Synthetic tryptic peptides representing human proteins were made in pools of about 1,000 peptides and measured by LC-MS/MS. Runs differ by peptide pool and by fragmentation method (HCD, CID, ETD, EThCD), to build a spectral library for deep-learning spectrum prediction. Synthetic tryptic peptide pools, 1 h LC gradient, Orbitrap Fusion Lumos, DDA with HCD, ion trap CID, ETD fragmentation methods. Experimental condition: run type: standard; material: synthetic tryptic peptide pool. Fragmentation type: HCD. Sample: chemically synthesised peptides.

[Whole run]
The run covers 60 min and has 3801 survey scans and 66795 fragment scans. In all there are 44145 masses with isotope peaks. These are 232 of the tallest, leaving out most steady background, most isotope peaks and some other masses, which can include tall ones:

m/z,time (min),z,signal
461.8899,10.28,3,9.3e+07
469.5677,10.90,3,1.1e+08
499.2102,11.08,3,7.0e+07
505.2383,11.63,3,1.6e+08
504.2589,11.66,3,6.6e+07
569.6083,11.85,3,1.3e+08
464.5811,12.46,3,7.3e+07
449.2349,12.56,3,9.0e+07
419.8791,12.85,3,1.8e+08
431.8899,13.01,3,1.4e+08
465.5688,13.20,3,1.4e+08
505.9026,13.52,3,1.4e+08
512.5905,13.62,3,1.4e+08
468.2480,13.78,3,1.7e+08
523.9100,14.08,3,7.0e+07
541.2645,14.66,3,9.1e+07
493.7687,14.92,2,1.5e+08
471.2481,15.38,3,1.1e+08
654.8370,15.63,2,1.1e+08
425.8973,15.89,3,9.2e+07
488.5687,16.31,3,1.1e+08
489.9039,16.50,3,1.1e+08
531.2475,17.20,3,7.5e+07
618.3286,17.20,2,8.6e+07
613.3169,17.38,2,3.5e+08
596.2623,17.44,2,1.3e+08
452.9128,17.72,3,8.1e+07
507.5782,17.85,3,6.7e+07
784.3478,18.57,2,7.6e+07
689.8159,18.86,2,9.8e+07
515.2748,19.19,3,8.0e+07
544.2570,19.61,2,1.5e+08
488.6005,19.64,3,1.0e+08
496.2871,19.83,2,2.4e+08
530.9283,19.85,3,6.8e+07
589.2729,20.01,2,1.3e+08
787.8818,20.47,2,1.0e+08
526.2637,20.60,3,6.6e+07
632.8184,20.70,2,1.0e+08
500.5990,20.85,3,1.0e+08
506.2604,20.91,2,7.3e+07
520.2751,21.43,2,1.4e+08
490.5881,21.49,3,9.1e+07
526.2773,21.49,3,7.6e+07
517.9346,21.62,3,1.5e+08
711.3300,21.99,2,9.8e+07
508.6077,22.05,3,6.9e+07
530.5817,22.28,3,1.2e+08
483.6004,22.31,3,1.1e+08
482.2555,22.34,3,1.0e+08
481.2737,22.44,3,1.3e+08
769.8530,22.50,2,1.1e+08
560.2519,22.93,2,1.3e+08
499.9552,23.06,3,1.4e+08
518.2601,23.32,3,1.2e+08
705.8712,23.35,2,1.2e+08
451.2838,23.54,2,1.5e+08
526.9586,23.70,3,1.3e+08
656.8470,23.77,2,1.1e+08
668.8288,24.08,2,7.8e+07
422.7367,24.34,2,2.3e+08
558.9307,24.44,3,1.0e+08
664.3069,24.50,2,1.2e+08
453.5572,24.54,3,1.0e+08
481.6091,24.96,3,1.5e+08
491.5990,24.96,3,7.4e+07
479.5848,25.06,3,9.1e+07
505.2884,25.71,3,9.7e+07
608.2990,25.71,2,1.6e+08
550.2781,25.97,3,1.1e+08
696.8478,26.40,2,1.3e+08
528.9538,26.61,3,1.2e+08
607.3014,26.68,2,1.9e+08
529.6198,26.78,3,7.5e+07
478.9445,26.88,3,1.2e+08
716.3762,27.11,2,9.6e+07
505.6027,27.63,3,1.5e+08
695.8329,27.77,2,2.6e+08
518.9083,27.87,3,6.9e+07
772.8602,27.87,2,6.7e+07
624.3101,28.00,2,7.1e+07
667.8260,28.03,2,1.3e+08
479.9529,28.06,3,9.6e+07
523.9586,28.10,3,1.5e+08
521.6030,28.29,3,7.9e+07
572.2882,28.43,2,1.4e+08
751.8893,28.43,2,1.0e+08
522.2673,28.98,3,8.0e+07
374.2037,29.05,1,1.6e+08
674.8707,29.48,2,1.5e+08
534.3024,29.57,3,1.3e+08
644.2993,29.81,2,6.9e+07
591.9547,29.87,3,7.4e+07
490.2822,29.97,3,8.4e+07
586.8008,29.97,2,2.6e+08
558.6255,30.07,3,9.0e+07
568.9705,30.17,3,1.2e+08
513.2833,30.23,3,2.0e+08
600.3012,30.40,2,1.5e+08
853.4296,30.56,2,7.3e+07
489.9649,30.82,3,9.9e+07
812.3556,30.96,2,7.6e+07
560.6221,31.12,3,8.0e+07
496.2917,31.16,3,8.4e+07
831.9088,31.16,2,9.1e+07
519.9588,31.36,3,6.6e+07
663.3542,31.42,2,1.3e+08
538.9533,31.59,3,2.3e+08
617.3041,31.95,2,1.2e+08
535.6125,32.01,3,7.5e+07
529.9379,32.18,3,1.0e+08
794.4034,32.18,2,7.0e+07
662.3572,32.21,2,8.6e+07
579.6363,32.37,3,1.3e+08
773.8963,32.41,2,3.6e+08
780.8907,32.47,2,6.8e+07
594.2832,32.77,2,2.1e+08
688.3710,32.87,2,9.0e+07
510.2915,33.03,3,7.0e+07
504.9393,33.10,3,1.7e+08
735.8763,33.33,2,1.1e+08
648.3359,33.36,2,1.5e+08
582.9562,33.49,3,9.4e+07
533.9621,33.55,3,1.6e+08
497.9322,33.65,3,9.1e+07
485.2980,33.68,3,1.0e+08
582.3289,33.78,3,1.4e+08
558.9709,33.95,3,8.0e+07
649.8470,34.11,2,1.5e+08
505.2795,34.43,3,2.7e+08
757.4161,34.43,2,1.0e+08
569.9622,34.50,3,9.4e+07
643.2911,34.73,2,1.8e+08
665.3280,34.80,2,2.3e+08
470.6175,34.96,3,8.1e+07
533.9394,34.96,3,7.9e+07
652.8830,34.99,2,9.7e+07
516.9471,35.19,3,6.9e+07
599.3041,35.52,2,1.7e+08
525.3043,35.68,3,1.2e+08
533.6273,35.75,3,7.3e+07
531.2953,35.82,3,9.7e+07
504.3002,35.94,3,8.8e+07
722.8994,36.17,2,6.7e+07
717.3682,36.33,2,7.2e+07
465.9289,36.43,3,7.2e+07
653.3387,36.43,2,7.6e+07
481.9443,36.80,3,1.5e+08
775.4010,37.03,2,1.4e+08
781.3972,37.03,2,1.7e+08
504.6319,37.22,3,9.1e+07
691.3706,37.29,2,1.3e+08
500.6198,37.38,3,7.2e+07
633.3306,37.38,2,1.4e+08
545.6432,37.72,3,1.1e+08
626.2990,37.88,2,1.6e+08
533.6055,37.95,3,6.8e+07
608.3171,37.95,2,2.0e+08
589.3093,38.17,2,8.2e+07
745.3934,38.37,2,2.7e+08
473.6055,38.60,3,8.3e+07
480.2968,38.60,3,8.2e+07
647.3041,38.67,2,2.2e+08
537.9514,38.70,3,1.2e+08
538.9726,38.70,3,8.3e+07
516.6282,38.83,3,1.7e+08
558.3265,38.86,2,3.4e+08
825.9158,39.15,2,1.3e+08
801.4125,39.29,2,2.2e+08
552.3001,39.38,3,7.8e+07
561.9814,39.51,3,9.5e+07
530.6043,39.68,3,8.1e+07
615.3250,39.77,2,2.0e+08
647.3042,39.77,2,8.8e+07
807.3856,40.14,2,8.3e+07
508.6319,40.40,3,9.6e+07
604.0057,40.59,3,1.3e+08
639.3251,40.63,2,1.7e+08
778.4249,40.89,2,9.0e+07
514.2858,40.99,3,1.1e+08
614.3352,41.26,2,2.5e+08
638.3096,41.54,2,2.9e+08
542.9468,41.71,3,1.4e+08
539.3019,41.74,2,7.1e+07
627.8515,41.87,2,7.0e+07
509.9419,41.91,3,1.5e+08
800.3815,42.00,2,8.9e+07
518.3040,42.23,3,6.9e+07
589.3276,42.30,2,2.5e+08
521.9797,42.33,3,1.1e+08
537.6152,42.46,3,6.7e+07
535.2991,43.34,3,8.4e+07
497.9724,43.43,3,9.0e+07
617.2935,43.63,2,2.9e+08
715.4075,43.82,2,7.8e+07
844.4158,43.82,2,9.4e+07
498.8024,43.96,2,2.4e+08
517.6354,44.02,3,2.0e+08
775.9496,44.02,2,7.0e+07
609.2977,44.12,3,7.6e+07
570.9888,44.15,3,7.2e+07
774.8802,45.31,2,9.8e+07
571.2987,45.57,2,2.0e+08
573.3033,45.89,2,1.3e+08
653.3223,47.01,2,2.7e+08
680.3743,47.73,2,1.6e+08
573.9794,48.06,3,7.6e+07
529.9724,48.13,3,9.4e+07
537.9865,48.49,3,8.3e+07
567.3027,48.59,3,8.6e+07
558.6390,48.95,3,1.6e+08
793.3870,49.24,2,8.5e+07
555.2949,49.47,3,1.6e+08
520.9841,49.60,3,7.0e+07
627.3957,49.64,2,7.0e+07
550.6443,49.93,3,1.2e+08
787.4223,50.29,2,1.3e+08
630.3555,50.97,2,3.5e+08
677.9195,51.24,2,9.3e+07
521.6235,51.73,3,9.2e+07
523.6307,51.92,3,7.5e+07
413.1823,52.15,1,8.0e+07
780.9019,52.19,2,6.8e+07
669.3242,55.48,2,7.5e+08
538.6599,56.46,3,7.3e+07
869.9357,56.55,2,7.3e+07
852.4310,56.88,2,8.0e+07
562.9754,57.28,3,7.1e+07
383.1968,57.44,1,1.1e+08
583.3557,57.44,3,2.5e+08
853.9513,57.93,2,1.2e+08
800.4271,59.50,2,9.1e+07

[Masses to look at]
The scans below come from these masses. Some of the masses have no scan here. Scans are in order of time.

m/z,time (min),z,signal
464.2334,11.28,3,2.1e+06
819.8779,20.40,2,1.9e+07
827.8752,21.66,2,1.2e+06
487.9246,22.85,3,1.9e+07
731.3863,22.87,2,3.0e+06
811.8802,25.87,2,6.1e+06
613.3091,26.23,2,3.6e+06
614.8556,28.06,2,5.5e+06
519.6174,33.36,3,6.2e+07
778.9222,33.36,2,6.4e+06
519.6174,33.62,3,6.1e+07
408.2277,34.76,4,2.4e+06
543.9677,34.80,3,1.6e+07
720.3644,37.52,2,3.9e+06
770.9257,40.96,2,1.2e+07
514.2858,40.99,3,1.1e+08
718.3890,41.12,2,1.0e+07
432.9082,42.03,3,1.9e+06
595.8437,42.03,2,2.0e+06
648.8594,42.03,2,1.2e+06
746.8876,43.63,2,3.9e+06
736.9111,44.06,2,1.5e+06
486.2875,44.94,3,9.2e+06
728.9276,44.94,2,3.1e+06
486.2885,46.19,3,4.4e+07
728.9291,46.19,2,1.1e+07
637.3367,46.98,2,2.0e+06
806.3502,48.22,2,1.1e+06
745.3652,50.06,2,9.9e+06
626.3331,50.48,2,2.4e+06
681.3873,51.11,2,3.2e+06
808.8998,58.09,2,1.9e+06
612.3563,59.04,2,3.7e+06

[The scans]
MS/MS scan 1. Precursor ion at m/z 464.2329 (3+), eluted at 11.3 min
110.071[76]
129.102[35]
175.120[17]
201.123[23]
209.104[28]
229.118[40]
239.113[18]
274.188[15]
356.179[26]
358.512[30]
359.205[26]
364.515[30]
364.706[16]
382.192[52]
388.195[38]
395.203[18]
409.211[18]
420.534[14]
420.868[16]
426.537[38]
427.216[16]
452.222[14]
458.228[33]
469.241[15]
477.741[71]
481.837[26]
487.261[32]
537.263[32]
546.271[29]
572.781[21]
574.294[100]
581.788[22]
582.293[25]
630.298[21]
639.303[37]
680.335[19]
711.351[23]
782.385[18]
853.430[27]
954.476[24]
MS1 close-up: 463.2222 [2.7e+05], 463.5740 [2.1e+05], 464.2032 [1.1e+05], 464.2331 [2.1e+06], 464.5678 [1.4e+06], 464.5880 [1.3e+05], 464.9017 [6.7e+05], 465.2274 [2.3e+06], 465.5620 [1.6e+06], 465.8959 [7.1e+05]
Call: LDAHTAAHSQSPR
How sure: firm
Fragment ions:
175.12 y1
359.21 y3
487.26 y4
574.29 y5
711.35 y6
356.18 y6++
782.39 y7
853.43 y8
427.22 y8++
954.48 y9
477.74 y9++
546.27 y10++
364.52 y10+++
581.79 y11++
388.20 y11+++
639.30 y12++
426.54 y12+++
229.12 b2
680.34 b7
537.26 y10-H2O++
572.78 y11-H2O++
630.30 y12-H2O++
201.12 a2
458.23 prec-H2O+++
209.10 int(AH)
239.11 int(HT)
110.07 H immonium
582.29 y11++ iso1

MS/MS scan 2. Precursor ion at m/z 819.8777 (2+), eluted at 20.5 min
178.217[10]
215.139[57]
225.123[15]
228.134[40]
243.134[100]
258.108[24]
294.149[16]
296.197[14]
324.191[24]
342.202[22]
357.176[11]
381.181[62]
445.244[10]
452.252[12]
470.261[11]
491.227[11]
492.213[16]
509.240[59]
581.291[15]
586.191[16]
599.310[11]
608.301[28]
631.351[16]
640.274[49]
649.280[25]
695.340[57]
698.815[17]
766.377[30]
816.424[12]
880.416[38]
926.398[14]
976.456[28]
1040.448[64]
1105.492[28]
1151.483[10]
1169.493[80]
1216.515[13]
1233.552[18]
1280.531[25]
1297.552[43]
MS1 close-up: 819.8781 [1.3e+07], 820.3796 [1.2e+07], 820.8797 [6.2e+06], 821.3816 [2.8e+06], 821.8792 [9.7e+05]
Call: ELVQEC[Carbamidomethyl]NASVQSM[Oxidation]K
How sure: firm
Fragment ions:
294.15 y2
381.18 y3
509.24 y4
608.30 y5
695.34 y6
766.38 y7
880.42 y8
1040.45 y9
1169.49 y10
1297.55 y11
649.28 y11++
698.82 y12++
243.13 b2
342.20 b3
470.26 b4
599.31 b5
445.24 y4-CH4SO
491.23 y4-H2O
492.21 y4-NH3
631.35 y6-CH4SO
816.42 y8-CH4SO
976.46 y9-CH4SO
1105.49 y10-CH4SO
1151.48 y10-H2O
1233.55 y11-CH4SO
1280.53 y11-NH3
640.27 y11-H2O++
225.12 b2-H2O
324.19 b3-H2O
452.25 b4-H2O
581.29 b5-H2O
926.40 b8-H2O
215.14 a2
228.13 int(VQ)
258.11 int(QE)
357.18 int(VQE)

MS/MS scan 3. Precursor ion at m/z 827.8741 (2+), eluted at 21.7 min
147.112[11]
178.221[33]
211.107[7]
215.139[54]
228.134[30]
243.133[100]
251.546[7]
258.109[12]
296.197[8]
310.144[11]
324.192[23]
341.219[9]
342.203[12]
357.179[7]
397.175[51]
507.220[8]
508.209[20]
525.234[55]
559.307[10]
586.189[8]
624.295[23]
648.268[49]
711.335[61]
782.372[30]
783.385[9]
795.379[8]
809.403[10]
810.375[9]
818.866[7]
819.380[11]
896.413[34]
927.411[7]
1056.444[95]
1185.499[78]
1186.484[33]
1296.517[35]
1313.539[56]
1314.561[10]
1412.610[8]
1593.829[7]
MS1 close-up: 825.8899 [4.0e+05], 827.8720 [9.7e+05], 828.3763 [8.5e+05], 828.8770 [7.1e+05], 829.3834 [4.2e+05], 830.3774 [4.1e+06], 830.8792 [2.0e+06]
Against scan 2, this peptide measures about 15.99 Da heavier. Shared peaks include that scan's b2 and b3. Moved by the same mass: scan 2's y2 to 310.14, y3 to 397.18, y4 to 525.23, y5 to 624.30, y6 to 711.34.
Call: ELVQEC[Carbamidomethyl]NASVQSM[Dioxidation]K
How sure: good
Fragment ions:
147.11 y1
310.14 y2
397.18 y3
525.23 y4
624.30 y5
711.34 y6
782.37 y7
896.41 y8
1056.44 y9
1185.50 y10
1313.54 y11
1412.61 y12
243.13 b2
342.20 b3
507.22 y4-H2O
508.21 y4-NH3
1296.52 y11-NH3
648.27 y11-H2O++
324.19 b3-H2O
215.14 a2
818.87 prec-H2O++
228.13 int(VQ)
258.11 int(QE)
341.22 int(LVQ)
357.18 int(VQE)
783.39 y7 iso1
819.38 prec-H2O++ iso1
1186.48 y10 iso1
1314.56 y11 iso1

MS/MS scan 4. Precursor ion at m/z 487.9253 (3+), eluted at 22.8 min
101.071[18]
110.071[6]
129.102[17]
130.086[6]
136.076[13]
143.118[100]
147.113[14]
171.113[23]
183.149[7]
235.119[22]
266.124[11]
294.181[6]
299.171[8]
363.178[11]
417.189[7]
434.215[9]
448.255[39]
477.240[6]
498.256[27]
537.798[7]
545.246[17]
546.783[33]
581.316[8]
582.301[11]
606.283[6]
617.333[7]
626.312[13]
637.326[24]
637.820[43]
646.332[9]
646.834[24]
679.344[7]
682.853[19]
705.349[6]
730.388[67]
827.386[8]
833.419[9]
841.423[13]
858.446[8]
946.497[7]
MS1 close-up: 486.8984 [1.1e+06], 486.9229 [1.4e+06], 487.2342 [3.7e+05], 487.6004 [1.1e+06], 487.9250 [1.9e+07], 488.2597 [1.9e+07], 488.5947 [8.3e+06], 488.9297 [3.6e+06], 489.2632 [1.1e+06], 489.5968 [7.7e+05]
Call: GLQAPHQPGQPGFK
How sure: firm
Fragment ions:
147.11 y1
294.18 y2
448.26 y4
730.39 y7
858.45 y8
498.26 y9++
546.78 y10++
582.30 y11++
646.33 y12++
171.11 b2
299.17 b3
129.10 y1-H2O
130.09 y1-NH3
841.42 y8-NH3
637.82 y12-NH3++
143.12 a2
235.12 int(PH)
266.12 int(HQ)
363.18 int(PHQ)
434.22 int(QAPH)
101.07 Q immonium
110.07 H immonium

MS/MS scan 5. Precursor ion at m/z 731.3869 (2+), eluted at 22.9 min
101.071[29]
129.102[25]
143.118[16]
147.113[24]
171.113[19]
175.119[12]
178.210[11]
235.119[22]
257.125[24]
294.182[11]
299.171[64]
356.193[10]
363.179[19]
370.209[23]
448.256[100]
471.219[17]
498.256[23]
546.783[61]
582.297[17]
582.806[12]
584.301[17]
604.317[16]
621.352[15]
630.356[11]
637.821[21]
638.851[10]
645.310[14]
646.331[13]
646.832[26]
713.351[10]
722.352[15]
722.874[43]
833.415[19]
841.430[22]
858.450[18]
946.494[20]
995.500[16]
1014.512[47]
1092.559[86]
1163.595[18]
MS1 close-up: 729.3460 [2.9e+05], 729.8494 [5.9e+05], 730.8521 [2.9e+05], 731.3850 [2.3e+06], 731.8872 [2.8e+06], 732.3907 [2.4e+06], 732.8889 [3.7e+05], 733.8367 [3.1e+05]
Same neutral mass as scan 4, in a different charge state and at about the same time. Shared peaks include scan 4's y1, y2, y4, y8, y9++, y10++, y11++ and y12++.
Call: GLQAPHQPGQPGFK
How sure: firm
Fragment ions:
147.11 y1
294.18 y2
448.26 y4
858.45 y8
995.50 y9
498.26 y9++
1092.56 y10
546.78 y10++
1163.60 y11
582.30 y11++
646.33 y12++
171.11 b2
299.17 b3
370.21 b4
604.32 b6
1014.51 b10
129.10 y1-H2O
637.82 y12-NH3++
143.12 a2
722.87 prec-NH3++
235.12 int(PH)
363.18 int(PHQ)
645.31 int(PHQPGQ)
101.07 Q immonium
582.81 y11++ iso1

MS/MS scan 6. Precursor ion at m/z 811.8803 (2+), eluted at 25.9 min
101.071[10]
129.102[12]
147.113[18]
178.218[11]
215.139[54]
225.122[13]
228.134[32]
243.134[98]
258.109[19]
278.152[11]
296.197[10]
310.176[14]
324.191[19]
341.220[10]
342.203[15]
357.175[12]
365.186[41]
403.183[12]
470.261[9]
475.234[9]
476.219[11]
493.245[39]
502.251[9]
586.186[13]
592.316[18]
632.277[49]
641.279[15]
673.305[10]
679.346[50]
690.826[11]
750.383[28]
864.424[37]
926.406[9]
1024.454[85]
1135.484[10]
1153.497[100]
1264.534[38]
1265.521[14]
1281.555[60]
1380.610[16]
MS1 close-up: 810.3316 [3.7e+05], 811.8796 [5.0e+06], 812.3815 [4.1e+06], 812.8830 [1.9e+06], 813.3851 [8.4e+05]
Against scan 2, the neutral mass is about 15.99 Da lighter. The peaks in common include scan 2's b2, b3 and b4. Shifted by that mass: that scan's y2 to 278.15, y3 to 365.19, y4 to 493.25, y5 to 592.32, y6 to 679.35.
Call: ELVQEC[Carbamidomethyl]NASVQSMK
How sure: firm
Fragment ions:
147.11 y1
278.15 y2
365.19 y3
493.25 y4
592.32 y5
679.35 y6
750.38 y7
864.42 y8
1024.45 y9
1153.50 y10
1281.56 y11
641.28 y11++
243.13 b2
342.20 b3
470.26 b4
129.10 y1-H2O
475.23 y4-H2O
476.22 y4-NH3
1135.48 y10-H2O
1264.53 y11-NH3
632.28 y11-H2O++
225.12 b2-H2O
324.19 b3-H2O
926.41 b8-H2O
215.14 a2
228.13 int(VQ)
258.11 int(QE)
341.22 int(LVQ)
357.18 int(VQE)
101.07 Q immonium
1265.52 y11-NH3 iso1

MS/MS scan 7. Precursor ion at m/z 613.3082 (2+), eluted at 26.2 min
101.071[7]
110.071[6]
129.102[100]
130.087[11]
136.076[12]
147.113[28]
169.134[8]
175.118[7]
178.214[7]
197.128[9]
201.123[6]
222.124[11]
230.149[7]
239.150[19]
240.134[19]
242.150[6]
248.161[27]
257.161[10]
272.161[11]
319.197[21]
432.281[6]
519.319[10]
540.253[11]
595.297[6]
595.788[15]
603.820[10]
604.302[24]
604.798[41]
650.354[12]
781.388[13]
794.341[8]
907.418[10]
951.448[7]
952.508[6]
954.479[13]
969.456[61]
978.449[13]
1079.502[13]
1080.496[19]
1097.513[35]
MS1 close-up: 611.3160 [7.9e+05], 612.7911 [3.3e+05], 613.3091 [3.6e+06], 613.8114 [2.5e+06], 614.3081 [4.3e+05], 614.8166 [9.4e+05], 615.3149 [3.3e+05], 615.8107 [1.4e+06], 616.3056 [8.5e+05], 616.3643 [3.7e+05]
Call: KQGMMMSIATK
How sure: firm
Fragment ions:
147.11 y1
248.16 y2
319.20 y3
432.28 y4
519.32 y5
650.35 y6
781.39 y7
969.46 y9
1097.51 y10
257.16 b2
794.34 b7
907.42 b8
978.45 b9
1079.50 b10
540.25 b10++
129.10 y1-H2O
130.09 y1-NH3
230.15 y2-H2O
951.45 y9-H2O
1080.50 y10-NH3
239.15 b2-H2O
240.13 b2-NH3
604.30 prec-H2O++
604.80 prec-NH3++
201.12 int(SI)
272.16 int(SIA)
101.07 Q immonium

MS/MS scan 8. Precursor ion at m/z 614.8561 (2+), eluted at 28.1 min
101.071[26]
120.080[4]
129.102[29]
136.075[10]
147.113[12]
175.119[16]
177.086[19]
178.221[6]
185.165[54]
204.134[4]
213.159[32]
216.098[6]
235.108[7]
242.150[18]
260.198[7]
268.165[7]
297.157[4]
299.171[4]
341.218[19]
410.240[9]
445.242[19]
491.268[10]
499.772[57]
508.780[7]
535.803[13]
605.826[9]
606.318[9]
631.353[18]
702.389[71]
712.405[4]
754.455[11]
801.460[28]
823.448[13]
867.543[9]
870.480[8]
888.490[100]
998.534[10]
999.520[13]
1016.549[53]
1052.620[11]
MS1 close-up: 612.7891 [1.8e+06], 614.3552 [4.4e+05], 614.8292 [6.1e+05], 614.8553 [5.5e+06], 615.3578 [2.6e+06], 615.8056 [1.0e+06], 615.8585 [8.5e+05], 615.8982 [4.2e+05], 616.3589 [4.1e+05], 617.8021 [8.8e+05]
Call: VLQSVARIGQTG
How sure: firm
Fragment ions:
177.09 y2
631.35 y6
702.39 y7
801.46 y8
888.49 y9
1016.55 y10
508.78 y10++
213.16 b2
341.22 b3
754.46 b7
867.54 b8
1052.62 b10
870.48 y9-H2O
998.53 y10-H2O
999.52 y10-NH3
499.77 y10-H2O++
410.24 b4-H2O
185.17 a2
216.10 int(QS)
242.15 int(LQ)
299.17 int(IGQ)
101.07 Q immonium

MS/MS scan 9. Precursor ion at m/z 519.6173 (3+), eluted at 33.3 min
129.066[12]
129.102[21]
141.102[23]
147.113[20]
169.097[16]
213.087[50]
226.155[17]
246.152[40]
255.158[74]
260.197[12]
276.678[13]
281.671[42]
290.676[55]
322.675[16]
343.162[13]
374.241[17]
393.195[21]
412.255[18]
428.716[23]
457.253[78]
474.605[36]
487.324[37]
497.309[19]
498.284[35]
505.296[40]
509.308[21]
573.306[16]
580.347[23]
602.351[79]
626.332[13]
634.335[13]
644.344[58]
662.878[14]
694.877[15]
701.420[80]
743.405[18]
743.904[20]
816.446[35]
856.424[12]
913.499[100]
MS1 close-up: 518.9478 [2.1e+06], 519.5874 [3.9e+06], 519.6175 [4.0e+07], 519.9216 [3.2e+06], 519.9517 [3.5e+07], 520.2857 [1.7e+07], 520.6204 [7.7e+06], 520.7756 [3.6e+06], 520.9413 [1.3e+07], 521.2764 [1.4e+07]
Call: APKISM[Oxidation]PDVDLNLK
How sure: firm
Fragment ions:
147.11 y1
260.20 y2
374.24 y3
487.32 y4
602.35 y5
701.42 y6
816.45 y7
913.50 y8
457.25 y8++
694.88 y12++
743.41 y13++
169.10 b2
497.31 b5
644.34 b6
322.68 b6++
856.42 b8
428.72 b8++
129.10 y1-H2O
662.88 y12-CH4SO++
580.35 b6-CH4SO
626.33 b6-H2O
141.10 a2
498.28 prec-CH4SO+++
213.09 int(PD)
226.16 int(PK)
343.16 int(DLN)
573.31 int(PKISM[Oxidation])
743.90 y13++ iso1

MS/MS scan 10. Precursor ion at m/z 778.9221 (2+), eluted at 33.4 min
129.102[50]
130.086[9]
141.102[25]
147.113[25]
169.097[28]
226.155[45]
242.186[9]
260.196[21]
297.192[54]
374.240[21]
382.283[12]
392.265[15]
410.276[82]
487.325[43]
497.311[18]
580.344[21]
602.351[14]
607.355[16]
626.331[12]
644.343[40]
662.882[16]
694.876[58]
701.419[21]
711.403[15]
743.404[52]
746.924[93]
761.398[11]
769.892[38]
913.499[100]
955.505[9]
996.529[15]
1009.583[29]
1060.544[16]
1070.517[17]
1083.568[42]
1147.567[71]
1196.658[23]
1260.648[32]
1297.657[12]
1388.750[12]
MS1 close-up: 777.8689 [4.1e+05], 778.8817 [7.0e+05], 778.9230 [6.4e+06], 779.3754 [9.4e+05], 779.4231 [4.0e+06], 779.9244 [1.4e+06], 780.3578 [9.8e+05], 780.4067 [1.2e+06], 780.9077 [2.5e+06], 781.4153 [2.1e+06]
The same neutral mass as scan 9, in a different charge state and at about the same time. The peaks in common include scan 9's y2, y3, y4, y5, y6, y8, y12++ and y13++.
Call: APKISM[Oxidation]PDVDLNLK
How sure: firm
Fragment ions:
147.11 y1
260.20 y2
374.24 y3
487.33 y4
602.35 y5
701.42 y6
913.50 y8
1060.54 y9
1147.57 y10
1260.65 y11
1388.75 y12
694.88 y12++
743.40 y13++
169.10 b2
297.19 b3
410.28 b4
497.31 b5
644.34 b6
1070.52 b10
1297.66 b12
129.10 y1-H2O
130.09 y1-NH3
242.19 y2-H2O
996.53 y9-CH4SO
1083.57 y10-CH4SO
1196.66 y11-CH4SO
662.88 y12-CH4SO++
711.40 y13-CH4SO++
392.27 b4-H2O
580.34 b6-CH4SO
626.33 b6-H2O
141.10 a2
382.28 a4
746.92 prec-CH4SO++
226.16 int(PK)

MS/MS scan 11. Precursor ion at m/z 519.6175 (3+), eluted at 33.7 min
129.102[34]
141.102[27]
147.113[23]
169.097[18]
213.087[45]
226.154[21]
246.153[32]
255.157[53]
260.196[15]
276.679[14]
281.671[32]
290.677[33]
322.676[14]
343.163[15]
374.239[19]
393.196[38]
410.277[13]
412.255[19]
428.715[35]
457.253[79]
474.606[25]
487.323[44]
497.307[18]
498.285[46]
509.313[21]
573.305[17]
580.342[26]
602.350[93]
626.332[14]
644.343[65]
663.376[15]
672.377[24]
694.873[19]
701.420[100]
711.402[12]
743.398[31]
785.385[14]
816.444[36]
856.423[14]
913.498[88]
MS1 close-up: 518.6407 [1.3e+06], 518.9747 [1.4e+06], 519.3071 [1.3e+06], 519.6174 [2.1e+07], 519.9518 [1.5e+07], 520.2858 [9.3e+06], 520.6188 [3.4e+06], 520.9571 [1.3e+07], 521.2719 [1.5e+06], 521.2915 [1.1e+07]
The same precursor as scan 9 and at about the same time. Recurring here: that scan's y4, y5, y6, y7, y8, y8++, y12++ and y13++.
Call: APKISM[Oxidation]PDVDLNLK
How sure: firm
Fragment ions:
147.11 y1
260.20 y2
374.24 y3
487.32 y4
602.35 y5
701.42 y6
816.44 y7
913.50 y8
457.25 y8++
694.87 y12++
743.40 y13++
169.10 b2
410.28 b4
497.31 b5
644.34 b6
322.68 b6++
856.42 b8
428.72 b8++
129.10 y1-H2O
711.40 y13-CH4SO++
580.34 b6-CH4SO
626.33 b6-H2O
141.10 a2
498.29 prec-CH4SO+++
213.09 int(PD)
226.15 int(PK)
343.16 int(DLN)
573.31 int(PKISM[Oxidation])

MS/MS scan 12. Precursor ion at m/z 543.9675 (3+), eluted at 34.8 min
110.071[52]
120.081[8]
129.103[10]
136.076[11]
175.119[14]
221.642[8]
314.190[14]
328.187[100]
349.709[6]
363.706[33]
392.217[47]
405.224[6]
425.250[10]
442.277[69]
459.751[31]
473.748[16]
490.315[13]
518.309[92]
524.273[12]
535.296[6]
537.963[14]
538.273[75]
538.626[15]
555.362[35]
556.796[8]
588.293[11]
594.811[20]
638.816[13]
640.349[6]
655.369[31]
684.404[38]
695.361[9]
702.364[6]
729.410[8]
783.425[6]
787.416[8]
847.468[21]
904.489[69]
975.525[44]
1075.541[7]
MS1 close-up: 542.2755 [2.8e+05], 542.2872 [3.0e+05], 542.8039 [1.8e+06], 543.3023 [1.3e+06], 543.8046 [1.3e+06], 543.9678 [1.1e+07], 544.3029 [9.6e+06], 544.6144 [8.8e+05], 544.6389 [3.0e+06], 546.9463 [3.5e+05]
Call: RTFLHAGYELPGIR
How sure: firm
Fragment ions:
175.12 y1
442.28 y4
221.64 y4++
555.36 y5
684.40 y6
847.47 y7
904.49 y8
975.53 y9
556.80 y10++
405.22 b3
518.31 b4
655.37 b5
328.19 b5++
363.71 b6++
783.43 b7
392.22 b7++
473.75 b8++
1075.54 b9
538.27 b9++
594.81 b10++
425.25 y4-NH3
490.32 a4
537.96 prec-H2O+++
110.07 H immonium
120.08 F immonium
136.08 Y immonium

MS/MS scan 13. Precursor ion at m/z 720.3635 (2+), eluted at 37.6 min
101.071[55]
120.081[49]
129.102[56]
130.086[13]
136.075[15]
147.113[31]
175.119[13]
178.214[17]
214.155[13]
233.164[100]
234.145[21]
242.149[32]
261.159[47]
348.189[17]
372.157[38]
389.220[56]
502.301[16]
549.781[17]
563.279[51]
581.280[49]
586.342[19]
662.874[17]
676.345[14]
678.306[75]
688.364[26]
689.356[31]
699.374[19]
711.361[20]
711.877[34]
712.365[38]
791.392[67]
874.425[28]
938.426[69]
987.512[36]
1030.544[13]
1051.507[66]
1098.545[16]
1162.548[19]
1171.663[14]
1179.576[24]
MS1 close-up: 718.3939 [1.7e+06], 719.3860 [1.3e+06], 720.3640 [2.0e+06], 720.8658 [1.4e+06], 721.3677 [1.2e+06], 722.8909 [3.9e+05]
Call: FLQLM[Oxidation]IDSQNSK
How sure: firm
Fragment ions:
147.11 y1
234.15 y2
348.19 y3
563.28 y5
678.31 y6
791.39 y7
938.43 y8
1051.51 y9
1179.58 y10
261.16 b2
389.22 b3
502.30 b4
129.10 y1-H2O
130.09 y1-NH3
874.43 y8-CH4SO
987.51 y9-CH4SO
1162.55 y10-NH3
581.28 y10-H2O++
233.16 a2
688.36 prec-CH4SO++
711.36 prec-H2O++
214.16 int(LQ-CO)
242.15 int(LQ)
101.07 Q immonium
120.08 F immonium

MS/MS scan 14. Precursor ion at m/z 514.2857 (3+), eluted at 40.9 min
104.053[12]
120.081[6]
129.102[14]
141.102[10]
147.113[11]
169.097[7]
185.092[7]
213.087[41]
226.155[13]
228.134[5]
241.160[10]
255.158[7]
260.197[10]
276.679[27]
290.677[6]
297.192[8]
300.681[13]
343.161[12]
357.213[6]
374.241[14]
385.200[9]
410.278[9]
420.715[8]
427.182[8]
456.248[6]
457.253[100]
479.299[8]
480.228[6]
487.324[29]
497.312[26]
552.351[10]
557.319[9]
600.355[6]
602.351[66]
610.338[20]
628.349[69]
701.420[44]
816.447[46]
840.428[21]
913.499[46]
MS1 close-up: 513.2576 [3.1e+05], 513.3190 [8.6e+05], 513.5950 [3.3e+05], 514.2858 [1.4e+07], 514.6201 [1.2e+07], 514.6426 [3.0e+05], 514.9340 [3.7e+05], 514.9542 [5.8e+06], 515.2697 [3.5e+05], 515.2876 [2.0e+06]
Relative to scan 10, this peptide measures about 15.99 Da lighter. The peaks in common include that scan's b5, y1, y2, y3, y4, y5, y6 and y8. Moved by the same mass: scan 10's b6 to 628.35.
Call: APKISMPDVDLNLK
How sure: firm
Fragment ions:
147.11 y1
260.20 y2
374.24 y3
487.32 y4
602.35 y5
701.42 y6
816.45 y7
913.50 y8
457.25 y8++
169.10 b2
297.19 b3
410.28 b4
497.31 b5
628.35 b6
840.43 b8
420.72 b8++
129.10 y1-H2O
357.21 y3-NH3
479.30 b5-H2O
610.34 b6-H2O
141.10 a2
600.36 a6
185.09 int(PD-CO)
213.09 int(PD)
226.16 int(PK)
228.13 int(LN)
343.16 int(DLN)
427.18 int(PDVD)
456.25 int(DLNL)
557.32 int(PKISM)
104.05 M immonium

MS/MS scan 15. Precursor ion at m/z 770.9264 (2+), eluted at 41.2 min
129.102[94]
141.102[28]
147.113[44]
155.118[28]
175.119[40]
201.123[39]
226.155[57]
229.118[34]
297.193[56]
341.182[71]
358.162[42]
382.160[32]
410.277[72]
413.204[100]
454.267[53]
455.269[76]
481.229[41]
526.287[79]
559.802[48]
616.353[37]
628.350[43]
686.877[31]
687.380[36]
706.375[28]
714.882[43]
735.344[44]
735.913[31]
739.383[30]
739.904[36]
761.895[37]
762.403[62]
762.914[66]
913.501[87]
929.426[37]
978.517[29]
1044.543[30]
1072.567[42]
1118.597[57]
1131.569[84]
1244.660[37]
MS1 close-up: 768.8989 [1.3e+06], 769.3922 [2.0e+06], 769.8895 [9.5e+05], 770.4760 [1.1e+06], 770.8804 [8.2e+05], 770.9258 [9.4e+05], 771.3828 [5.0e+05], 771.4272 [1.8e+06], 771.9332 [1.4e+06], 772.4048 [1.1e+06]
Same neutral mass as scan 14, at another charge and at about the same time. Recurring here: scan 14's b3, b4, b6, y1 and y8.
Call: APKISMPDVDLNLK
How sure: good
Fragment ions:
147.11 y1
913.50 y8
1044.54 y9
1131.57 y10
1244.66 y11
686.88 y12++
297.19 b3
410.28 b4
628.35 b6
129.10 y1-H2O
141.10 a2
687.38 y12++ iso1

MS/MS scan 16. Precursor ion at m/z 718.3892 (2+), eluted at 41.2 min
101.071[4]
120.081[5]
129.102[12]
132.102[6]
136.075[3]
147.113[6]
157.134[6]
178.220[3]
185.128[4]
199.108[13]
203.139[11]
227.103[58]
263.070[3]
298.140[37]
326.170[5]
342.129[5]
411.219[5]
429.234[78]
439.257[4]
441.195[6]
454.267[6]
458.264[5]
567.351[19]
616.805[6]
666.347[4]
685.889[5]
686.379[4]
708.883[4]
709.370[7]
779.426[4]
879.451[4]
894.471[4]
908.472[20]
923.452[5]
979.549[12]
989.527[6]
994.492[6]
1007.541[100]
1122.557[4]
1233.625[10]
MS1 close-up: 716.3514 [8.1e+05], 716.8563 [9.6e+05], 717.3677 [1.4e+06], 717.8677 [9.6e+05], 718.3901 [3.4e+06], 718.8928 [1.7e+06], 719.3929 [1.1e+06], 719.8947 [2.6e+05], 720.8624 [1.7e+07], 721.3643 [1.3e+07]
Call: KPEVLPDEVPEAL
How sure: firm
Fragment ions:
132.10 y1
203.14 y2
429.23 y4
454.27 b4
567.35 b5
779.43 b7
908.47 b8
1007.54 b9
185.13 y2-H2O
411.22 y4-H2O
989.53 b9-H2O
979.55 a9
199.11 int(PE-CO)
227.10 int(PE)
298.14 int(PEA)
326.17 int(PEV)
342.13 int(PDE)
439.26 int(PEVL)
441.20 int(PDEV)

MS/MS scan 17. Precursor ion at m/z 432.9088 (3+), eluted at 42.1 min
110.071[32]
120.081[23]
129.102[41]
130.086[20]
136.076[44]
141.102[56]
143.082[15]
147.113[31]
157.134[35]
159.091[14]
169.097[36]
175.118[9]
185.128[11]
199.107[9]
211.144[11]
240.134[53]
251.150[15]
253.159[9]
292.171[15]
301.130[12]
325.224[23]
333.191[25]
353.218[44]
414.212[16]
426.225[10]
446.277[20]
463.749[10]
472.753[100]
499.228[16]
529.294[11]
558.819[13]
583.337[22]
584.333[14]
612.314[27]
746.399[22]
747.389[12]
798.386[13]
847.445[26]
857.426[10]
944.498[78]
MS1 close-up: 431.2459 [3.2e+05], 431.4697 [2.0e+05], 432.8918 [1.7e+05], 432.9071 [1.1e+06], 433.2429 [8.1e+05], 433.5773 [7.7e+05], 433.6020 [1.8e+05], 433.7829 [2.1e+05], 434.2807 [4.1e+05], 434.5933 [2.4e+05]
Call: PAALPTYHLWK
How sure: firm
Fragment ions:
147.11 y1
333.19 y2
446.28 y3
583.34 y4
292.17 y4++
746.40 y5
847.45 y6
944.50 y7
472.75 y7++
529.29 y8++
169.10 b2
240.13 b3
353.22 b4
426.23 b8++
129.10 y1-H2O
130.09 y1-NH3
463.75 y7-H2O++
141.10 a2
325.22 a4
143.08 int(AA)
157.13 int(AL-CO)
185.13 int(AL)
199.11 int(PT)
211.14 int(LP)
251.15 int(HL)
301.13 int(YH)
414.21 int(YHL)
499.23 int(PTYH)
612.31 int(PTYHL)
798.39 int(PTYHLW)
110.07 H immonium
136.08 Y immonium
159.09 W immonium
584.33 y4 iso1
747.39 y5 iso1

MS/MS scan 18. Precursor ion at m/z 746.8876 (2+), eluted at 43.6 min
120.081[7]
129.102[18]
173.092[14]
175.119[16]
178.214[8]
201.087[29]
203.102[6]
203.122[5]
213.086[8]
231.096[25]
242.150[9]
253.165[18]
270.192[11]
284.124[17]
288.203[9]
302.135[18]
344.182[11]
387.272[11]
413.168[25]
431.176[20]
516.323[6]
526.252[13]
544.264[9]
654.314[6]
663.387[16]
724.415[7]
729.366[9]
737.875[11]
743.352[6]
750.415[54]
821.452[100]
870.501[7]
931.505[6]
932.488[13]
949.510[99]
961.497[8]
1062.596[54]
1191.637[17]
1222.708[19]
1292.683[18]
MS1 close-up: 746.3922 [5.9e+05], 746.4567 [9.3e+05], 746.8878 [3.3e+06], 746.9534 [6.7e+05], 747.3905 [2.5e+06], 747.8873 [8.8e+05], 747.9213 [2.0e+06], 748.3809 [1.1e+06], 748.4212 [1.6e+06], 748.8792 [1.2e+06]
Call: AETELQASFREVL
How sure: firm
Fragment ions:
663.39 y5
750.42 y6
821.45 y7
949.51 y8
1062.60 y9
1191.64 y10
1292.68 y11
201.09 b2
302.14 b3
431.18 b4
544.26 b5
743.35 b7
931.51 y8-H2O
932.49 y8-NH3
284.12 b3-H2O
413.17 b4-H2O
526.25 b5-H2O
654.31 b6-H2O
173.09 a2
737.88 prec-H2O++
203.10 int(ET-CO)
213.09 int(ET-H2O)
231.10 int(ET)
242.15 int(LQ)
344.18 int(TEL)
120.08 F immonium

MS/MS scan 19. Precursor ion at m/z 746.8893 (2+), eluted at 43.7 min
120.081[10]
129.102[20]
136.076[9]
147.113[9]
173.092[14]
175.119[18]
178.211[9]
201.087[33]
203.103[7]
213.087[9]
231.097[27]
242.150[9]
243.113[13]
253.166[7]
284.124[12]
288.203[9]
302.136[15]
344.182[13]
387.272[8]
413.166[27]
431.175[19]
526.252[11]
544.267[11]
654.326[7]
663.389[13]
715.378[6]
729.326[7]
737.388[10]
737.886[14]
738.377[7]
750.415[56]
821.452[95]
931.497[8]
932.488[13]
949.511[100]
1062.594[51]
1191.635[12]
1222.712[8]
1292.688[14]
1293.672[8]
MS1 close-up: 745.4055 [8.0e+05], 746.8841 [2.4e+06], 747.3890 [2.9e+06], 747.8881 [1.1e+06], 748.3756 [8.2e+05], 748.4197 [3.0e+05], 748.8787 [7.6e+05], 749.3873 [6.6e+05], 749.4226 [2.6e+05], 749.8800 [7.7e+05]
The same precursor as scan 18 and at about the same time. The peaks in common include scan 18's b5, y5, y6, y7, y8, y9, y10 and y11.
Call: AETELQASFREVL
How sure: firm
Fragment ions:
663.39 y5
750.42 y6
821.45 y7
949.51 y8
1062.59 y9
1191.64 y10
1292.69 y11
201.09 b2
302.14 b3
431.18 b4
544.27 b5
931.50 y8-H2O
932.49 y8-NH3
284.12 b3-H2O
413.17 b4-H2O
526.25 b5-H2O
173.09 a2
737.89 prec-H2O++
738.38 prec-NH3++
203.10 int(ET-CO)
213.09 int(ET-H2O)
231.10 int(ET)
242.15 int(LQ)
344.18 int(TEL)
120.08 F immonium
1293.67 y11 iso1

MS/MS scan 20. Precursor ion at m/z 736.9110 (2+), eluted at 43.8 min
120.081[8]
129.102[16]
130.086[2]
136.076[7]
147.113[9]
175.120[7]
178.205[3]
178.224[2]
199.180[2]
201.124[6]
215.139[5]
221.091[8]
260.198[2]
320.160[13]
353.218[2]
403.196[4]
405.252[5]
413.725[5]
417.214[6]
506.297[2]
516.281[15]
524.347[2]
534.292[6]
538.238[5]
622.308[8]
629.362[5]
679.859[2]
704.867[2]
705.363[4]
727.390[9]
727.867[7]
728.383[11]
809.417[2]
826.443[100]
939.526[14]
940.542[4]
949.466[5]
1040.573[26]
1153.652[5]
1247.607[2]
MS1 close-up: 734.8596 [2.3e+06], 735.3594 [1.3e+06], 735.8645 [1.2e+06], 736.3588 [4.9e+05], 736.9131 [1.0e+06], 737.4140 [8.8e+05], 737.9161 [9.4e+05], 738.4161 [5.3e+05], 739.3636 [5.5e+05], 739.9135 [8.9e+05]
Call: YGVITLPPNLTER
How sure: firm
Fragment ions:
175.12 y1
826.44 y7
413.73 y7++
939.53 y8
1040.57 y9
1153.65 y10
221.09 b2
320.16 b3
534.29 b5
809.42 y7-NH3
516.28 b5-H2O
629.36 b6-H2O
506.30 a5
215.14 int(IT)
136.08 Y immonium
940.54 y8 iso1

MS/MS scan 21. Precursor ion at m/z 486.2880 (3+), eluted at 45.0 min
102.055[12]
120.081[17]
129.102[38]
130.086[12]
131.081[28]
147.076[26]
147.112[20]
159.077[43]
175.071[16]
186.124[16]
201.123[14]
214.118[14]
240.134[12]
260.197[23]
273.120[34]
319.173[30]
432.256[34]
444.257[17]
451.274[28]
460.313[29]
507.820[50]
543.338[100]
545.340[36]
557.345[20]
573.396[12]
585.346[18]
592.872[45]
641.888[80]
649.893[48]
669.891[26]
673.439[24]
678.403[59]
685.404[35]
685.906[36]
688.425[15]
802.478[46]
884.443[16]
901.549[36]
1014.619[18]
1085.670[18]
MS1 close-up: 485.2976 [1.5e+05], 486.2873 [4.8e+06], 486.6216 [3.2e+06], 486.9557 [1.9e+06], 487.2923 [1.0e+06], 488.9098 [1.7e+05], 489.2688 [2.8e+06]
Call: TGNVALVEKLLSGR
How sure: firm
Fragment ions:
319.17 y3
432.26 y4
545.34 y5
673.44 y6
802.48 y7
901.55 y8
451.27 y8++
507.82 y9++
1085.67 y10
543.34 y10++
592.87 y11++
649.89 y12++
678.40 y13++
159.08 b2
273.12 b3
669.89 y13-NH3++
131.08 a2
186.12 int(NV-CO)
201.12 int(LS)
214.12 int(NV)
102.06 E immonium

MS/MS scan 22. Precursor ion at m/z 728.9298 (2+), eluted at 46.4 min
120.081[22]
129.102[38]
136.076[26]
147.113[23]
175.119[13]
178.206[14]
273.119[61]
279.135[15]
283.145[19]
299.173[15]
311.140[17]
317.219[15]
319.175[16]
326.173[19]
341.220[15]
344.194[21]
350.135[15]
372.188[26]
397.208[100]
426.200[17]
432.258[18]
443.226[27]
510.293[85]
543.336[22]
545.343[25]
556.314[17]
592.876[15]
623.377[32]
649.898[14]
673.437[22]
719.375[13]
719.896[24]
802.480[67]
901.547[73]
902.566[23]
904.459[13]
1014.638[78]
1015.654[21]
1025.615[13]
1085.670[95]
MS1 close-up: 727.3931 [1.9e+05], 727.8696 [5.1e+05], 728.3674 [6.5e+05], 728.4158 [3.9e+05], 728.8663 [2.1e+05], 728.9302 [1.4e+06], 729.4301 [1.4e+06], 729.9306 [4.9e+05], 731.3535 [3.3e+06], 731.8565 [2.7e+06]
Same neutral mass as scan 21, at another charge. Shared peaks include scan 21's y5, y6, y7, y8, y10, y10++, y11++ and y12++.
Call: TGNVALVEKLLSGR
How sure: firm
Fragment ions:
175.12 y1
319.18 y3
432.26 y4
545.34 y5
673.44 y6
802.48 y7
901.55 y8
1014.64 y9
1085.67 y10
543.34 y10++
592.88 y11++
649.90 y12++
273.12 b3
372.19 b4
443.23 b5
556.31 b6
1025.62 b10
426.20 b5-NH3
344.19 a4
902.57 y8 iso1
1015.65 y9 iso1

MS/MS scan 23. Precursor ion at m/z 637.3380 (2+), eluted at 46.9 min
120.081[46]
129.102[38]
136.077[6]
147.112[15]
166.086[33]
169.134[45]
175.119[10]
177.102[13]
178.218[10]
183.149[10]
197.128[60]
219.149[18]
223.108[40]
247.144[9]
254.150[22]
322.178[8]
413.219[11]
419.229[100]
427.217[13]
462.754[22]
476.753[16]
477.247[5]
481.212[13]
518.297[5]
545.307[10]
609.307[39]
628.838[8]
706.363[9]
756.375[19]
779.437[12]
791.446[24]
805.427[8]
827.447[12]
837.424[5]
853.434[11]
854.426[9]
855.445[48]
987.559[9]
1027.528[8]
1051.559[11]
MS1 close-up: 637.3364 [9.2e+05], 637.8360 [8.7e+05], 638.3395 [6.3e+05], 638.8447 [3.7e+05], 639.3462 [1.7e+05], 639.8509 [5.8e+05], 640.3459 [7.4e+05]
Call: VFKM[Oxidation]SFVPVGF
How sure: firm
Fragment ions:
166.09 y1
223.11 y2
322.18 y3
419.23 y4
518.30 y5
1027.53 y9
247.14 b2
609.31 b5
756.38 b6
855.45 b7
476.75 b8++
1051.56 b9
545.31 b5-CH4SO
791.45 b7-CH4SO
837.42 b7-H2O
987.56 b9-CH4SO
219.15 a2
827.45 a7
169.13 int(VP-CO)
197.13 int(VP)
254.15 int(PVG)
481.21 int(M[Oxidation]SFV)
120.08 F immonium
477.25 b8++ iso1

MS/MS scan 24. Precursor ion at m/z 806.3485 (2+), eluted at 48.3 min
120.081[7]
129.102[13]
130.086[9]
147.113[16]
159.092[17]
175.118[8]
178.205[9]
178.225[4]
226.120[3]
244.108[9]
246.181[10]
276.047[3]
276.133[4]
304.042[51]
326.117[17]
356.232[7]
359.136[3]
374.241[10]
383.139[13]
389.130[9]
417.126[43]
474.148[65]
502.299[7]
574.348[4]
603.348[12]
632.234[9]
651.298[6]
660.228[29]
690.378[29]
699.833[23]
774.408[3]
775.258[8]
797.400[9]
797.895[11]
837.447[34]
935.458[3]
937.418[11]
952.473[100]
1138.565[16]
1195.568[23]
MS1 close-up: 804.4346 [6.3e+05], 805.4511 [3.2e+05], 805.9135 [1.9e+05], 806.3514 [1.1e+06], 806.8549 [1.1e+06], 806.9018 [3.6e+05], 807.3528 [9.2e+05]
Call: unassigned

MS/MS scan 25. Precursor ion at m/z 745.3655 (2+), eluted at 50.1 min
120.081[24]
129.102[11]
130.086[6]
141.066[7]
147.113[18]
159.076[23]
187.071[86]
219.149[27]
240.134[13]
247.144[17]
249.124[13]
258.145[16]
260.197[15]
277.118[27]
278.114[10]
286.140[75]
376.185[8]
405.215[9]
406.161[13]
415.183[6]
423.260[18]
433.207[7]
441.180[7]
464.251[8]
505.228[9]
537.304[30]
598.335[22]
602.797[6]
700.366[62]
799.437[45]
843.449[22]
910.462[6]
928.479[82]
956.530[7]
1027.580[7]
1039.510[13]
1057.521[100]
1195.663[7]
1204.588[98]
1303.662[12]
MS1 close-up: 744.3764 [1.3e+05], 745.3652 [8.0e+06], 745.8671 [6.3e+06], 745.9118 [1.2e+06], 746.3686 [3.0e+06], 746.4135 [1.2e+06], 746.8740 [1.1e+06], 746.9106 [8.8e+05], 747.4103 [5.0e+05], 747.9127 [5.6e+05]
Call: no peptide assigned

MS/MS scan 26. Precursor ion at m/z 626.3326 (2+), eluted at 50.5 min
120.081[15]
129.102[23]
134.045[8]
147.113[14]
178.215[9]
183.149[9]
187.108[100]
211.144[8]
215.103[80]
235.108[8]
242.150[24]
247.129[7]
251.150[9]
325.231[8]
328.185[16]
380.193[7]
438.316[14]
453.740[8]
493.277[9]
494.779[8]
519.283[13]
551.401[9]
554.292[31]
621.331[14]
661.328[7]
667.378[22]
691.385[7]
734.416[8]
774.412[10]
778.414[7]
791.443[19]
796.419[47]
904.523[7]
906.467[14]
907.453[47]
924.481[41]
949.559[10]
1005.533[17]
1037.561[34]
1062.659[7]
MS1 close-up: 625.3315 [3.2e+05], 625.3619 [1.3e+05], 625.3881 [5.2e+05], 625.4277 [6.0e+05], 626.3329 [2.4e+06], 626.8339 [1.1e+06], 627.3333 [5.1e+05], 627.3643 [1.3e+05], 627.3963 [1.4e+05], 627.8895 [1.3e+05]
Call: DVIQELHLGLD
How sure: firm
Fragment ions:
134.05 y1
247.13 y2
554.29 y5
667.38 y6
796.42 y7
924.48 y8
1037.56 y9
519.28 y9++
215.10 b2
328.19 b3
1005.53 b9
778.41 y7-H2O
906.47 y8-H2O
907.45 y8-NH3
453.74 y8-H2O++
187.11 a2
242.15 int(IQ)
251.15 int(LH)
380.19 int(ELH)
493.28 int(ELHL)

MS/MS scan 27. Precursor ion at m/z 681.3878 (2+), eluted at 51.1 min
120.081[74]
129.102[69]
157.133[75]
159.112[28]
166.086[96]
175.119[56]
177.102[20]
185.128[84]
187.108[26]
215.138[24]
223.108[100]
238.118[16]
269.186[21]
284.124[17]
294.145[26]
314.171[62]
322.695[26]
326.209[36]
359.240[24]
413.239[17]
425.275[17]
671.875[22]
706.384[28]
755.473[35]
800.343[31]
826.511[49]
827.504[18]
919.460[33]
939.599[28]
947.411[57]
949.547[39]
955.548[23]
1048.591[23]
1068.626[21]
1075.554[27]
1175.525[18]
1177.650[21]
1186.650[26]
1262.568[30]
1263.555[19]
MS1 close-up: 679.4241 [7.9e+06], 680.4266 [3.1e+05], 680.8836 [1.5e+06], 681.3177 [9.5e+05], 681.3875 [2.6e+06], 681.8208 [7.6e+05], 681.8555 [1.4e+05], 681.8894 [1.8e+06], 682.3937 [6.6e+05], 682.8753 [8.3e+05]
Call: ALEVTKLAIEAGF
How sure: firm
Fragment ions:
166.09 y1
223.11 y2
294.15 y3
949.55 y9
1048.59 y10
1177.65 y11
185.13 b2
314.17 b3
413.24 b4
755.47 b7
826.51 b8
939.60 b9
1068.63 b10
157.13 a2
120.08 F immonium
827.50 b8 iso1

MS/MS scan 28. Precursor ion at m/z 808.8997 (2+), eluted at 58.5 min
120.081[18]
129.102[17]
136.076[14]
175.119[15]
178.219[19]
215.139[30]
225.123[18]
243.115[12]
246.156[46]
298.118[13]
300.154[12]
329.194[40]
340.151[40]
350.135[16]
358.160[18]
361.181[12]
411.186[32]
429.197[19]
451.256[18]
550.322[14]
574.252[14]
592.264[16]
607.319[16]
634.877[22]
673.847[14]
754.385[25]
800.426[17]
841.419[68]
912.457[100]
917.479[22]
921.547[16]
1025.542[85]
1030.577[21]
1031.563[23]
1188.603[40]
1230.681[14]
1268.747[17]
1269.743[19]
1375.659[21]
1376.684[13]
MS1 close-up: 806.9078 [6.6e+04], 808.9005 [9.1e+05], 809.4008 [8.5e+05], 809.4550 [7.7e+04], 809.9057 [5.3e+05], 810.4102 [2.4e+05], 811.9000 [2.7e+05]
Call: ELDAYLASFFVDAR
How sure: firm
Fragment ions:
175.12 y1
246.16 y2
361.18 y3
607.32 y5
754.39 y6
841.42 y7
912.46 y8
1025.54 y9
1188.60 y10
358.16 b3
429.20 b4
592.26 b5
225.12 b2-H2O
340.15 b3-H2O
411.19 b4-H2O
574.25 b5-H2O
215.14 a2
300.15 int(LDA)
350.14 int(DAY)
120.08 F immonium
136.08 Y immonium
Likely also present: EWASLLDFVQVPGR (2+, m/z 808.93): y3 329.19, y8 917.48, y9 1030.58, y11 1230.68

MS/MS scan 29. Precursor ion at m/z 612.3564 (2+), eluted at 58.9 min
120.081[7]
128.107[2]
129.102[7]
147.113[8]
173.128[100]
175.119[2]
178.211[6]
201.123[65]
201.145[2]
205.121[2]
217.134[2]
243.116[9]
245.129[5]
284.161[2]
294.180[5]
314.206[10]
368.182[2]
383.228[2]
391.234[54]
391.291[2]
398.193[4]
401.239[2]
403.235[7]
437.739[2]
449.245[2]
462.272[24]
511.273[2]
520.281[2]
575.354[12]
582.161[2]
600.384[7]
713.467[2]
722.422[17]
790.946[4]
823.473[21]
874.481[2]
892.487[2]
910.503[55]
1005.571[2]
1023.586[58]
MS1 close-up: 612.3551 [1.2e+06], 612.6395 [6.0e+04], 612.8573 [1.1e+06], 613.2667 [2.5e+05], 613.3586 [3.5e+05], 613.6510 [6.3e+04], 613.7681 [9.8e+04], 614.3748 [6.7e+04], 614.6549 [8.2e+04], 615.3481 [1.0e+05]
Call: SILSTFLAPFK
How sure: firm
Fragment ions:
147.11 y1
294.18 y2
391.23 y3
462.27 y4
575.35 y5
722.42 y6
823.47 y7
910.50 y8
1023.59 y9
201.12 b2
314.21 b3
401.24 b4
129.10 y1-H2O
403.24 y7-H2O++
892.49 y8-H2O
1005.57 y9-H2O
383.23 b4-H2O
173.13 a2
217.13 int(PF-CO)
245.13 int(PF)
449.25 int(LSTF)
120.08 F immonium

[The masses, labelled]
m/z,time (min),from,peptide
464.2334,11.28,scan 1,LDAHTAAHSQSPR
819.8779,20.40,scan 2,ELVQEC[Carbamidomethyl]NASVQSM[Oxidation]K
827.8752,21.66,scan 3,ELVQEC[Carbamidomethyl]NASVQSM[Dioxidation]K
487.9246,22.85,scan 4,GLQAPHQPGQPGFK
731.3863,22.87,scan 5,GLQAPHQPGQPGFK
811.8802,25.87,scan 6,ELVQEC[Carbamidomethyl]NASVQSMK
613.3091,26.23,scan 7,KQGMMMSIATK
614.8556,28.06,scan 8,VLQSVARIGQTG
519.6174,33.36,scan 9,APKISM[Oxidation]PDVDLNLK
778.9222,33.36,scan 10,APKISM[Oxidation]PDVDLNLK
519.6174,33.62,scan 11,APKISM[Oxidation]PDVDLNLK
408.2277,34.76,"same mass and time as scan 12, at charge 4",RTFLHAGYELPGIR
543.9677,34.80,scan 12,RTFLHAGYELPGIR
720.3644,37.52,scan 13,FLQLM[Oxidation]IDSQNSK
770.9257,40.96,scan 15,APKISMPDVDLNLK
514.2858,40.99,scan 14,APKISMPDVDLNLK
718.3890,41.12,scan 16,KPEVLPDEVPEAL
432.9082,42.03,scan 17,PAALPTYHLWK
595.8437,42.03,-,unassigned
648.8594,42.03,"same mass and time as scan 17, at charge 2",PAALPTYHLWK
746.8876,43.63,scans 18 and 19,AETELQASFREVL
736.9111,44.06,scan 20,YGVITLPPNLTER
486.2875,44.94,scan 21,TGNVALVEKLLSGR
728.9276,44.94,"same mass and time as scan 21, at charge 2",TGNVALVEKLLSGR
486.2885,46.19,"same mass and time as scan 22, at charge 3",TGNVALVEKLLSGR
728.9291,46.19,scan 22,TGNVALVEKLLSGR
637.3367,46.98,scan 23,VFKM[Oxidation]SFVPVGF
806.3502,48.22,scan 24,unassigned
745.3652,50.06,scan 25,unassigned
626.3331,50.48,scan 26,DVIQELHLGLD
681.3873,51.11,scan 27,ALEVTKLAIEAGF
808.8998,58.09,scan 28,ELDAYLASFFVDAR
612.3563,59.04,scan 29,SILSTFLAPFK